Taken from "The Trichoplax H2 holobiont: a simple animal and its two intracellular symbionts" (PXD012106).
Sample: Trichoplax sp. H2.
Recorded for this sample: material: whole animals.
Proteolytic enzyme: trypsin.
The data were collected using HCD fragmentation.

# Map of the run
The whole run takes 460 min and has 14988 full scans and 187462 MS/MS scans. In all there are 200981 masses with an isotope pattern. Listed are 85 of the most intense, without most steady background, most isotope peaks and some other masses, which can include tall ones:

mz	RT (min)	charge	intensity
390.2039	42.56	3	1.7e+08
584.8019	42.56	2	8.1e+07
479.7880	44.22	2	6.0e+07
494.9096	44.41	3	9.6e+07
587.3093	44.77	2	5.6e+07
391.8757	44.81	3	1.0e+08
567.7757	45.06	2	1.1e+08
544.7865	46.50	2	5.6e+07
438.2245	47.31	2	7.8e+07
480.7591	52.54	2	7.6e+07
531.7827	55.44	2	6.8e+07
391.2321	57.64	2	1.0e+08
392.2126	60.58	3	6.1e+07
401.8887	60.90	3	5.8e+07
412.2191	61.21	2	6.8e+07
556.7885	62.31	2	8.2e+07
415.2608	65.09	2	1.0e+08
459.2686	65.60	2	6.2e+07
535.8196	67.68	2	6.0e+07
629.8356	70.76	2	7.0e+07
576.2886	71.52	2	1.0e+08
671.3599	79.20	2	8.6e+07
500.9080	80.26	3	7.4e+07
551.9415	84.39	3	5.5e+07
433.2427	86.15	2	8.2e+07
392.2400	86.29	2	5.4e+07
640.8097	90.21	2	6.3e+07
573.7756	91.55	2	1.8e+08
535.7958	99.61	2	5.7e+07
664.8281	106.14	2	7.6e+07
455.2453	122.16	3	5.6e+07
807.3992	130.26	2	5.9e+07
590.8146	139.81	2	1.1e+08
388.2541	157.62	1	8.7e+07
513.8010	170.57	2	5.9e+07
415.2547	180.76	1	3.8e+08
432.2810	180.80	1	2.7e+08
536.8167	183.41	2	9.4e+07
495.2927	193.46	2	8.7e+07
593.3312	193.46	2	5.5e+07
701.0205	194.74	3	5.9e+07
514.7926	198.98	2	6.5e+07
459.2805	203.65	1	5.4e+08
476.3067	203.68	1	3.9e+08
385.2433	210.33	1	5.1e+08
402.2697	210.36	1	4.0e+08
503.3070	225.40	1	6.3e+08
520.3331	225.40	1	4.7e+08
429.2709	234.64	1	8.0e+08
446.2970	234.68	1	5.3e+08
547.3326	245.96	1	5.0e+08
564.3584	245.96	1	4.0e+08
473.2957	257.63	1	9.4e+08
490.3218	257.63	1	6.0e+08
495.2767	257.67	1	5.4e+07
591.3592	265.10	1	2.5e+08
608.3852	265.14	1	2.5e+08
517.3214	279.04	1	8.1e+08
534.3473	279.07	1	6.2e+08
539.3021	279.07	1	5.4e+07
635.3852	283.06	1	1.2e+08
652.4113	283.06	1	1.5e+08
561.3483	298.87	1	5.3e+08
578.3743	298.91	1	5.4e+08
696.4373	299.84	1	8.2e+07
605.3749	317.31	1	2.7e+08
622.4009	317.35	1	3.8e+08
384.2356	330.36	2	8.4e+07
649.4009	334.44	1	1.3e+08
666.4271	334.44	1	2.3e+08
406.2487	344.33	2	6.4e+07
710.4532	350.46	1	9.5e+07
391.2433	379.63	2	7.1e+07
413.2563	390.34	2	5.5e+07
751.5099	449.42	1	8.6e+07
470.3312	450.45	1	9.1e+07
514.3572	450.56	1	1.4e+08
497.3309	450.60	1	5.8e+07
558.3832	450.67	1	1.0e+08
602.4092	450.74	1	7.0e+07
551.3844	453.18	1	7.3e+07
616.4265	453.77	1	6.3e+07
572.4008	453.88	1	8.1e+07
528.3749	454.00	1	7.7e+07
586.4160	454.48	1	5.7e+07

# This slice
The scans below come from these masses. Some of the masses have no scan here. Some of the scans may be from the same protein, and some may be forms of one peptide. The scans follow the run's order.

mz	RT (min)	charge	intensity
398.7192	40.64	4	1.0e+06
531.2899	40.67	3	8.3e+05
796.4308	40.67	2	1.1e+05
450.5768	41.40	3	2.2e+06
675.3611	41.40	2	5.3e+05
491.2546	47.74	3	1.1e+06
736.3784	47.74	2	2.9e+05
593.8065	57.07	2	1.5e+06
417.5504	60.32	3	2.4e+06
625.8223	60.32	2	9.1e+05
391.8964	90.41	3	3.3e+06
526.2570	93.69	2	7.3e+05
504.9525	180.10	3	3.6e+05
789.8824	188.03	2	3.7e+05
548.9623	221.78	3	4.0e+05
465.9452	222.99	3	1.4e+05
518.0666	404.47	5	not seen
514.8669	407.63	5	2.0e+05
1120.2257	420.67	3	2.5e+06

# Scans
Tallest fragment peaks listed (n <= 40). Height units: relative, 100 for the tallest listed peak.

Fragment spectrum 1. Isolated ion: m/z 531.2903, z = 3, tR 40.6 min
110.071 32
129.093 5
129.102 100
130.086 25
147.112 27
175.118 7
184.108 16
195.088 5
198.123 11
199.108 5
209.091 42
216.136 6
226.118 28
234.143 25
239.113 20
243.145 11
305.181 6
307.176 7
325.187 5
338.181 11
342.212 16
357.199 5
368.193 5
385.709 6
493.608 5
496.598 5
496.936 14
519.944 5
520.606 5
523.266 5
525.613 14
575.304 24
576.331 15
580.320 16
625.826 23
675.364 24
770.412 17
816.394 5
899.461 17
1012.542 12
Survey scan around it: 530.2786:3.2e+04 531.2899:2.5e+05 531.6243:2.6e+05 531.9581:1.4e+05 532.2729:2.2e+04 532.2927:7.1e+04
Interpreted peaks: 147.11 y1, 234.14 y2, 305.18 y3, 576.33 y6, 357.20 y7^2, 770.41 y8, 385.71 y8^2, 899.46 y9, 1012.54 y10, 575.30 y11^2, 625.83 y12^2, 675.36 y13^2, 243.15 b2, 342.21 b3, 580.32 b5, 129.10 y1-H2O, 130.09 y1-NH3, 216.14 y2-H2O, 226.12 b2-NH3, 325.19 b3-NH3, 525.61 precursor-NH3^3, 195.09 GH internal, 239.11 TH internal, 338.18 VTH internal, 110.07 Imm-H
Top candidate: NKVTHIEGHGTIASK
Estimated confidence: secure, 99%

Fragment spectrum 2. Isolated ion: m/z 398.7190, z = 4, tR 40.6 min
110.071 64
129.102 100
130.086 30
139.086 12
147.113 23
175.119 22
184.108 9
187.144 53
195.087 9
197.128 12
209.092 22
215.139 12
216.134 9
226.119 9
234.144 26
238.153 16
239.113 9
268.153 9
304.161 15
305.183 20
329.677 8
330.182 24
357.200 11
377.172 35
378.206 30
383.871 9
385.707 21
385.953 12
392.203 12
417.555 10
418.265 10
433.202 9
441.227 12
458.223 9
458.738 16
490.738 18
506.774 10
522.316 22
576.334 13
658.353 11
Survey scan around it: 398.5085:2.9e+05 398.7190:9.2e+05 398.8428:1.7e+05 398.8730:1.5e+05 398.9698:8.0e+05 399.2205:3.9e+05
The same neutral mass as scan 1, at another charge and at about the same time. The peaks in common include scan 1's y1, y2, y3, y6, y7^2 and y8^2.
Interpreted peaks: 147.11 y1, 234.14 y2, 305.18 y3, 418.27 y4, 576.33 y6, 357.20 y7^2, 385.71 y8^2, 506.77 y10^2, 383.87 y11^3, 417.56 y12^3, 392.20 b11^3, 129.10 y1-H2O, 130.09 y1-NH3, 216.13 y2-H2O, 441.23 y9-H2O^2, 226.12 b2-NH3, 110.07 Imm-H
Top candidate: NKVTHIEGHGTIASK
Estimated confidence: secure, 99%

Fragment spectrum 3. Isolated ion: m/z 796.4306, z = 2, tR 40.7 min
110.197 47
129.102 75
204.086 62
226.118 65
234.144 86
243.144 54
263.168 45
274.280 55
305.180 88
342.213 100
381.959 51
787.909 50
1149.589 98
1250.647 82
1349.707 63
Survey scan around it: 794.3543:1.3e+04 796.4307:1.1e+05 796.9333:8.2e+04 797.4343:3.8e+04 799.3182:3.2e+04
Same neutral mass as scan 1, in a different charge state and at about the same time. Shared peaks include that scan's b2, b3, y2 and y3.
Interpreted peaks: 234.14 y2, 305.18 y3, 1149.59 y11, 1250.65 y12, 1349.71 y13, 243.14 b2, 342.21 b3, 129.10 y1-H2O, 226.12 b2-NH3, 787.91 precursor-NH3^2
Top candidate: NKVTHIEGHGTIASK
Estimated confidence: probable, 90%

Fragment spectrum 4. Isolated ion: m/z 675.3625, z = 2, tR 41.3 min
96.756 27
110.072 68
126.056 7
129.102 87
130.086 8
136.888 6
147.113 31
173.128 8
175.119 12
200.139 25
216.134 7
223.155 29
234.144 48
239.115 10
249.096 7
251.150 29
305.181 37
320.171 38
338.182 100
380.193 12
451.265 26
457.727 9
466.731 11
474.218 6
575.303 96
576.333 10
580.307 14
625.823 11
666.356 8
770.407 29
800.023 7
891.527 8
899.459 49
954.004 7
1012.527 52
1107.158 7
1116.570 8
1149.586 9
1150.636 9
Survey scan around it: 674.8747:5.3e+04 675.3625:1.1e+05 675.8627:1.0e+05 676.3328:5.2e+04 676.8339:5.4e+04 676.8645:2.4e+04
Relative to scan 3, the neutral mass is about 242.14 Da lighter. The peaks in common include that scan's y2, y3 and y11.
Interpreted peaks: 147.11 y1, 234.14 y2, 305.18 y3, 576.33 y6, 770.41 y8, 899.46 y9, 1012.53 y10, 1149.59 y11, 575.30 y11^2, 625.82 y12^2, 338.18 b3, 451.27 b4, 580.31 b5, 466.73 b9^2, 1116.57 b11, 129.10 y1-H2O, 130.09 y1-NH3, 216.13 y2-H2O, 320.17 b3-H2O, 457.73 b9-H2O^2, 173.13 a2, 666.36 precursor-H2O^2, 223.16 HI-CO internal, 239.12 TH internal, 251.15 HI internal, 380.19 HIE internal, 110.07 Imm-H
Top candidate: VTHIEGHGTIASK
Estimated confidence: secure, 99%

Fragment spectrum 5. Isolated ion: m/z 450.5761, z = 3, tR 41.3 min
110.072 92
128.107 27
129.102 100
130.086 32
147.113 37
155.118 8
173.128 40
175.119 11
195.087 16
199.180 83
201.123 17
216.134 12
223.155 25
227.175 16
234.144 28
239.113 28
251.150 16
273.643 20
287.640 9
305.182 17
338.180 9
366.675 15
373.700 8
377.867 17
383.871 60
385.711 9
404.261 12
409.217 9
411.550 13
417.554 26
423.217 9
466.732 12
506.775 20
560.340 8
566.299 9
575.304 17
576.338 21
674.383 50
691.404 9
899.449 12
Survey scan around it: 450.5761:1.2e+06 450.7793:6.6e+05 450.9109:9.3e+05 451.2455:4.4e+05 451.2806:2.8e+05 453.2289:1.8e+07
The same neutral mass as scan 4, in a different charge state and at about the same time. Recurring here: that scan's b3, b9^2, y1, y2, y3, y6 and y11^2.
Interpreted peaks: 147.11 y1, 234.14 y2, 305.18 y3, 576.34 y6, 385.71 y8^2, 506.78 y10^2, 575.30 y11^2, 383.87 y11^3, 417.55 y12^3, 201.12 b2, 338.18 b3, 466.73 b9^2, 129.10 y1-H2O, 130.09 y1-NH3, 216.13 y2-H2O, 566.30 y11-H2O^2, 173.13 a2, 195.09 GH internal, 223.16 HI-CO internal, 239.11 TH internal, 251.15 HI internal, 409.22 HGTI internal, 110.07 Imm-H
Top candidate: VTHIEGHGTIASK
Estimated confidence: secure, 99%

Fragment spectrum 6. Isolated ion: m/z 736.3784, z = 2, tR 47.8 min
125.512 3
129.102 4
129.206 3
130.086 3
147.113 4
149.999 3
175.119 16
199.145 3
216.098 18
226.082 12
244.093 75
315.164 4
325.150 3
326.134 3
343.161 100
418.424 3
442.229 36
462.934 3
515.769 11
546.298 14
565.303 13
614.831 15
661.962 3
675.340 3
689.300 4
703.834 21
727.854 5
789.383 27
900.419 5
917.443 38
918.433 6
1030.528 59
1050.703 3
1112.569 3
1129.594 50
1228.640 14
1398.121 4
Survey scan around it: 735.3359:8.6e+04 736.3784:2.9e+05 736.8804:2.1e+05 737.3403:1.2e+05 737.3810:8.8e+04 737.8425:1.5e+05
Interpreted peaks: 175.12 y1, 546.30 y5, 675.34 y6, 789.38 y7, 917.44 y8, 1030.53 y9, 515.77 y9^2, 1129.59 y10, 565.30 y10^2, 614.83 y11^2, 244.09 b2, 343.16 b3, 442.23 b4, 900.42 y8-NH3, 1112.57 y10-NH3, 226.08 b2-H2O, 325.15 b3-H2O, 326.13 b3-NH3, 216.10 a2, 315.16 a3, 199.15 VV internal
Top candidate: NEVVIQNEGGKER
Estimated confidence: secure, 99%

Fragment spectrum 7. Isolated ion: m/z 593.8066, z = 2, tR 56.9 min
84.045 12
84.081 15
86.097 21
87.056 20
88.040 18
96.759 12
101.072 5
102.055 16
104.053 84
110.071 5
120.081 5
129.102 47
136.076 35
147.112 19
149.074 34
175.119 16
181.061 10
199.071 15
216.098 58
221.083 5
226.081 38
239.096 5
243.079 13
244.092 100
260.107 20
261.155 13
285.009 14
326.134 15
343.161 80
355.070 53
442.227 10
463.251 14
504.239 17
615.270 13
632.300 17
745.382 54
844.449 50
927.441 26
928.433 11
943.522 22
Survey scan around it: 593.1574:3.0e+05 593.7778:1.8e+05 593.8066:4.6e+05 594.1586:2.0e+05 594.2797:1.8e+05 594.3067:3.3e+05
Relative to scan 6, this peptide measures about 285.14 Da lighter. The peaks in common include scan 6's b2, b3 and b4. Shifted by that mass: that scan's y5 to 261.16 (y3 here), y7 to 504.24 (y5 here), y8 to 632.30 (y6 here), y9 to 745.38 (y7 here), y10 to 844.45 (y8 here).
Interpreted peaks: 147.11 y1, 261.16 y3, 504.24 y5, 632.30 y6, 745.38 y7, 844.45 y8, 943.52 y9, 244.09 b2, 343.16 b3, 442.23 b4, 129.10 y1-H2O, 615.27 y6-NH3, 226.08 b2-H2O, 326.13 b3-NH3, 87.06 a1, 216.10 a2, 84.05 Imm-E-H2O, 84.08 Imm-K-NH3, 86.10 Imm-L/I, 101.07 Imm-Q, 102.06 Imm-E
Top candidate: NEVVIQNEGGK
Estimated confidence: secure, 99%

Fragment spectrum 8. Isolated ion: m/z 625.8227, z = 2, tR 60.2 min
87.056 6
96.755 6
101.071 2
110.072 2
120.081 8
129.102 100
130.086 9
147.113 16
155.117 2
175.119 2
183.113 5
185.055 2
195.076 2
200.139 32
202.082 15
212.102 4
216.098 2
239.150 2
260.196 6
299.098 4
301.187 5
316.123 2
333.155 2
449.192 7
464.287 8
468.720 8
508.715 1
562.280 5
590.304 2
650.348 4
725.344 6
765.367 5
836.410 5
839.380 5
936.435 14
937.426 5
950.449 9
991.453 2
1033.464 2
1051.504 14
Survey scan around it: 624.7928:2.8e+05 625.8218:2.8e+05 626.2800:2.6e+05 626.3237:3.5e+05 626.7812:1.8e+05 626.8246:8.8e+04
Interpreted peaks: 147.11 y1, 260.20 y2, 464.29 y4, 650.35 y6, 765.37 y7, 836.41 y8, 950.45 y9, 1051.50 y10, 590.30 y11^2, 200.14 b2, 301.19 b3, 991.45 b10, 129.10 y1-H2O, 130.09 y1-NH3, 562.28 y5-NH3, 183.11 b2-NH3, 87.06 Imm-N, 120.08 Imm-F
Top candidate: AKTNADADGFIK
Estimated confidence: secure, 99%

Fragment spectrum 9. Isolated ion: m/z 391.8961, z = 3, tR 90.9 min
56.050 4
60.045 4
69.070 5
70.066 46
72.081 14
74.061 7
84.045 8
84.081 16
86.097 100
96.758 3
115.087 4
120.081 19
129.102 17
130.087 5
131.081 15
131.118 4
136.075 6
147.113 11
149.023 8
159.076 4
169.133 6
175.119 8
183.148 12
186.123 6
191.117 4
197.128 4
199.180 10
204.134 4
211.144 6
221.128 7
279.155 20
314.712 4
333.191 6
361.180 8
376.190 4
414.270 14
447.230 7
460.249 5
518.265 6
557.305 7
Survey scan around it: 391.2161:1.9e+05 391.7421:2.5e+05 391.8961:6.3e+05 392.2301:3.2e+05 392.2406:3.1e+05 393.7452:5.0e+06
Interpreted peaks: 175.12 y1, 376.19 y3, 447.23 y4, 518.27 y5, 183.15 PL-CO internal, 186.12 GK internal, 211.14 PL internal, 333.19 GKF internal, 60.05 Imm-S, 70.07 Imm-P, 84.08 Imm-K-NH3, 86.10 Imm-L/I, 120.08 Imm-F
Top candidate: IGKFPLAANSR
Estimated confidence: uncertain, 55%
Alternatives: something unlisted (uncertain, 45%)

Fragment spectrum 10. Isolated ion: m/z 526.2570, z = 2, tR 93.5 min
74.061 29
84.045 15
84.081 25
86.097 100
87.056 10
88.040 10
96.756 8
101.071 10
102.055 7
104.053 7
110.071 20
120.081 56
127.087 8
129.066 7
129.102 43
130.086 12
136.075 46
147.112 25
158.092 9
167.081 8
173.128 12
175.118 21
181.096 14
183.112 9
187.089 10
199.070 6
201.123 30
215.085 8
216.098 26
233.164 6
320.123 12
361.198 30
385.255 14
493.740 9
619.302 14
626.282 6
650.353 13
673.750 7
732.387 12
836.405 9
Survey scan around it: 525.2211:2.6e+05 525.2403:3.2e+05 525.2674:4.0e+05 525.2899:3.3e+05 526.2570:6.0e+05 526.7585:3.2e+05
Relative to scan 8, this peptide measures about 199.13 Da lighter. The peaks in common include scan 8's y1, y6 and y8.
Interpreted peaks: 147.11 y1, 650.35 y6, 836.41 y8, 216.10 b2, 129.10 y1-H2O, 130.09 y1-NH3, 199.07 b2-NH3, 74.06 a1, 320.12 DGF internal, 84.08 Imm-K-NH3, 86.10 Imm-L/I, 87.06 Imm-N, 88.04 Imm-D, 120.08 Imm-F
Top candidate: TNADADGFIK
Estimated confidence: favoured, 70%
Alternatives: DGFLENQTK (outside chance, 20%)
More than one sequence is compatible with the scan.

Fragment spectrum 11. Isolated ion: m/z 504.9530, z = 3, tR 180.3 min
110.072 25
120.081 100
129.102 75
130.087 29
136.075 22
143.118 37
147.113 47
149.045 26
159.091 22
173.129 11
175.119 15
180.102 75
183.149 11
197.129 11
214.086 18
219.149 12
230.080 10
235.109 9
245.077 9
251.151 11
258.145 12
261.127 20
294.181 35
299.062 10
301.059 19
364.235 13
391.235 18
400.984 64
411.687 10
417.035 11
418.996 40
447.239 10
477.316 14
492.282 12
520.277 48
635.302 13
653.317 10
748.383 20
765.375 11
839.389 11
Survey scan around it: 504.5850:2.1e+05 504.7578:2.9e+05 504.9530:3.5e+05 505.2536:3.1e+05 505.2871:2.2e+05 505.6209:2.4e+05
Interpreted peaks: 147.11 y1, 294.18 y2, 391.24 y3, 492.28 y4, 251.15 b2, 364.24 b3, 477.32 b4, 129.10 y1-H2O, 130.09 y1-NH3, 110.07 Imm-H, 120.08 Imm-F
Top candidate: HILIATGSEVTPFK
Estimated confidence: secure, 99%

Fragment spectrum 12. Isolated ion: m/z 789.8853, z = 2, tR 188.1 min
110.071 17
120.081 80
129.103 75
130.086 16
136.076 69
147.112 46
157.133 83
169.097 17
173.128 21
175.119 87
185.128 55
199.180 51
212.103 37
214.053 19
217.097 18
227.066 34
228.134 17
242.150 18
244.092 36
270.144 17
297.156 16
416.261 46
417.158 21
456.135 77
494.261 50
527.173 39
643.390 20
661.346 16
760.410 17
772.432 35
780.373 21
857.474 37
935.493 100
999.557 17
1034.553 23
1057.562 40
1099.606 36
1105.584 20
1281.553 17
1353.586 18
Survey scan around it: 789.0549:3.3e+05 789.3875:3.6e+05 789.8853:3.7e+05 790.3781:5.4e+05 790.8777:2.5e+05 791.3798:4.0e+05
Interpreted peaks: 147.11 y1, 1281.55 y10, 185.13 b2, 760.41 b7, 129.10 y1-H2O, 130.09 y1-NH3, 157.13 a2, 120.08 Imm-F, 136.08 Imm-Y
Top candidate: ALLNNSFM(+15.99)YYQAK
Estimated confidence: probable, 90%

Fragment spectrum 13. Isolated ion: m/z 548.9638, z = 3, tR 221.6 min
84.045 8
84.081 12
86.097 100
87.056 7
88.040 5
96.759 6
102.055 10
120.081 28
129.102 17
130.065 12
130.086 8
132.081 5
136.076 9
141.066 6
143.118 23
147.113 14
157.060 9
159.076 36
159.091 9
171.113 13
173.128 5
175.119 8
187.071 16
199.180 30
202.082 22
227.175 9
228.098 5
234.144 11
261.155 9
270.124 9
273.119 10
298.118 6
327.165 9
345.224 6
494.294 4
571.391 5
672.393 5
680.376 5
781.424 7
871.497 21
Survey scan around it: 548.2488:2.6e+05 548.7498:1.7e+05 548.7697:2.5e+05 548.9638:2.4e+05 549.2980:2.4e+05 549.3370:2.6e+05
Interpreted peaks: 147.11 y1, 202.08 b2, 273.12 b3, 129.10 y1-H2O, 130.09 y1-NH3, 84.08 Imm-K-NH3, 86.10 Imm-L/I, 87.06 Imm-N, 120.08 Imm-F
Top candidate: SNAVNSLTSGVAHLFK
Estimated confidence: outside chance, 35%
Alternatives: something unlisted (favoured, 65%)

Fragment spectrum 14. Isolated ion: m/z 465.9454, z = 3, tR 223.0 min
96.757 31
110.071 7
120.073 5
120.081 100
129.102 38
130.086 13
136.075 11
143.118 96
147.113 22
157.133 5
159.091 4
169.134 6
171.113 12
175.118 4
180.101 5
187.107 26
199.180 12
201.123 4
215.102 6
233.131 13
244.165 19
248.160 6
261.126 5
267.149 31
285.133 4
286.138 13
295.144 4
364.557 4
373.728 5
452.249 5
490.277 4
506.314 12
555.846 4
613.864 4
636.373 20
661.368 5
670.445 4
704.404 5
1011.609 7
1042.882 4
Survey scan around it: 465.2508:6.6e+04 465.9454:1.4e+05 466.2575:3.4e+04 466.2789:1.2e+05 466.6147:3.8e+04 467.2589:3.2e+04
Interpreted peaks: 147.11 y1, 244.17 y2, 1011.61 y9, 506.31 y9^2, 555.85 y10^2, 171.11 b2, 286.14 b3, 129.10 y1-H2O, 130.09 y1-NH3, 143.12 a2
Top candidate: GIDVGELKLNLPK
Estimated confidence: probable, 90%

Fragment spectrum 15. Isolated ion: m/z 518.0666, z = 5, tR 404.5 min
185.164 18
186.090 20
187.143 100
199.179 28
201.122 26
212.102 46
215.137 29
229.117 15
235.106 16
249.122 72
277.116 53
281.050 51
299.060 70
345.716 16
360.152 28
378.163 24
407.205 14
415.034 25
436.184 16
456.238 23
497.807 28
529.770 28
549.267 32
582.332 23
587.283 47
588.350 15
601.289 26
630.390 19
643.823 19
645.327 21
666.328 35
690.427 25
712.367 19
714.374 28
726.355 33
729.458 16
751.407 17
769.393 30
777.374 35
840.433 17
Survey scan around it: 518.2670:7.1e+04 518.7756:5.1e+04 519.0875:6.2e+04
Interpreted peaks: 712.37 y6, 769.39 y7, 666.33 y18^3, 277.12 b2, 378.16 b3, 360.15 b3-H2O, 249.12 a2
Top candidate: FETIVPNIHAIGDC(+57.02)IHGPM(+15.99)LAHK
Estimated confidence: uncertain, 60%
Alternatives: something unlisted (uncertain, 40%)

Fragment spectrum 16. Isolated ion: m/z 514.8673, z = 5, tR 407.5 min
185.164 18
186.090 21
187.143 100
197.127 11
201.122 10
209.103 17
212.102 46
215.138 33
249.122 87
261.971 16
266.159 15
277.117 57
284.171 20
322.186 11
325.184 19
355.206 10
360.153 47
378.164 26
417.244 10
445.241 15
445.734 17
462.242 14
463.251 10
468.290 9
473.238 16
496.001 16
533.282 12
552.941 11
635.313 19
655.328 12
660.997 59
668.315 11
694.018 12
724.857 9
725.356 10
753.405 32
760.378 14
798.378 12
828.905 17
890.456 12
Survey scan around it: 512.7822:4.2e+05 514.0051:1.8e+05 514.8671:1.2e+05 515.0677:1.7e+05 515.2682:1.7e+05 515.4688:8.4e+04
Interpreted peaks: 284.17 y2, 355.21 y3, 468.29 y4, 753.41 y7, 890.46 y8, 445.73 y8^2, 668.32 y12^2, 724.86 y13^2, 760.38 y14^2, 828.91 y15^2, 552.94 y15^3, 661.00 y18^3, 694.02 y19^3, 277.12 b2, 378.16 b3, 266.16 y2-H2O, 360.15 b3-H2O, 473.24 b4-H2O, 249.12 a2, 187.14 TI-CO internal, 197.13 VP internal, 209.10 HA internal, 212.10 PN internal, 215.14 TI internal, 322.19 IHA internal, 325.18 PNI internal, 462.24 PNIH internal, 533.28 PNIHA internal, 725.36 y13^2 iso1
Top candidate: FETIVPNIHAIGDC(+57.02)IHGPMLAHK
Estimated confidence: secure, 99%

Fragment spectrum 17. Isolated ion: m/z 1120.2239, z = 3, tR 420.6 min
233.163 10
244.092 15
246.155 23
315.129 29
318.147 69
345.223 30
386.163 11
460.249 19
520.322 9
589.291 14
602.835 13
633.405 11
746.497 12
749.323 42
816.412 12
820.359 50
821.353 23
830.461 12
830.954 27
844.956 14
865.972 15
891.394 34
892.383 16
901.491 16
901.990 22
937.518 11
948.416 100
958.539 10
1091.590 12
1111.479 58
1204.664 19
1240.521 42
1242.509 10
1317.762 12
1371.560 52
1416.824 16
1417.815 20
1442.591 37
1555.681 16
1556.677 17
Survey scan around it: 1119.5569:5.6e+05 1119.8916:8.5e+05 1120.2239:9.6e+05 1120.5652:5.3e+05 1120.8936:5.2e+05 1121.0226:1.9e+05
Interpreted peaks: 246.16 y2, 345.22 y3, 460.25 y4, 589.29 y5, 749.32 y6, 820.36 y7, 891.39 y8, 948.42 y9, 1111.48 y10, 1240.52 y11, 1371.56 y12, 1442.59 y13, 1555.68 y14, 520.32 b5, 633.41 b6, 746.50 b7, 1204.66 b13, 602.84 b13^2, 1416.82 b15, 830.46 b17^2, 865.97 b18^2, 901.49 b19^2, 244.09 NE internal, 315.13 NEA internal, 386.16 NEAA internal, 901.99 b19^2 iso1, 1417.82 b15 iso1, 1556.68 y14 iso1
Top candidate: ILGVHLLGSGAGELVNEAALAMEYGAAC(+57.02)EDVAR with an M+2 precursor
Estimated confidence: secure, 98%

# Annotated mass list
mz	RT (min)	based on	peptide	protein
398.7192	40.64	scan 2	NKVTHIEGHGTIASK	dihydrolipoyl dehydrogenase (B3RY02)
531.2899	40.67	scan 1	NKVTHIEGHGTIASK	dihydrolipoyl dehydrogenase (B3RY02)
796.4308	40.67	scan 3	NKVTHIEGHGTIASK	dihydrolipoyl dehydrogenase (B3RY02)
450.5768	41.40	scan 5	VTHIEGHGTIASK	dihydrolipoyl dehydrogenase (B3RY02)
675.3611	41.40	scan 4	VTHIEGHGTIASK	dihydrolipoyl dehydrogenase (B3RY02)
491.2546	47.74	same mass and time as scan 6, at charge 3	NEVVIQNEGGKER	dihydrolipoyl dehydrogenase (B3RY02)
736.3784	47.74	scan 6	NEVVIQNEGGKER	dihydrolipoyl dehydrogenase (B3RY02)
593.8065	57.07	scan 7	NEVVIQNEGGK	dihydrolipoyl dehydrogenase (B3RY02)
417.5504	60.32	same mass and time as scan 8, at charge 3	AKTNADADGFIK	dihydrolipoyl dehydrogenase (B3RY02)
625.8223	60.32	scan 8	AKTNADADGFIK	dihydrolipoyl dehydrogenase (B3RY02)
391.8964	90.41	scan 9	IGKFPLAANSR (uncertain)	dihydrolipoyl dehydrogenase (B3RY02), if the peptide is right
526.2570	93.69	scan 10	TNADADGFIK (uncertain)	dihydrolipoyl dehydrogenase (B3RY02), if the peptide is right
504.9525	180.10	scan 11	HILIATGSEVTPFK	dihydrolipoyl dehydrogenase (B3RY02)
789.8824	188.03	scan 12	ALLNNSFM(+15.99)YYQAK	dihydrolipoyl dehydrogenase (B3RY02)
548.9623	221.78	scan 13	SNAVNSLTSGVAHLFK (only a guess)	dihydrolipoyl dehydrogenase (B3RY02), if the peptide is right
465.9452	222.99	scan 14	GIDVGELKLNLPK	dihydrolipoyl dehydrogenase (B3RY02)
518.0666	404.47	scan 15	FETIVPNIHAIGDC(+57.02)IHGPM(+15.99)LAHK (uncertain)	dihydrolipoyl dehydrogenase (B3RY02), if the peptide is right
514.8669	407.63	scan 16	FETIVPNIHAIGDC(+57.02)IHGPMLAHK	dihydrolipoyl dehydrogenase (B3RY02)
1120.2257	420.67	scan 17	ILGVHLLGSGAGELVNEAALAMEYGAAC(+57.02)EDVAR with an M+2 precursor	dihydrolipoyl dehydrogenase (B3RY02)

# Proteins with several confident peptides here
- Scans 1, 2, 3, 4, 5, 6, 7, 8, 11, 12, 14, 16 and 17: 10 peptides of dihydrolipoyl dehydrogenase (TRIADDRAFT_63944, B3RY02, Trichoplax adhaerens). These scans cover residues 86-98, 106-118, 141-168, 174-187, 283-305, 369-380 and 390-422 of its 449 residues. Scans 9, 10, 13 and 15 may belong here too.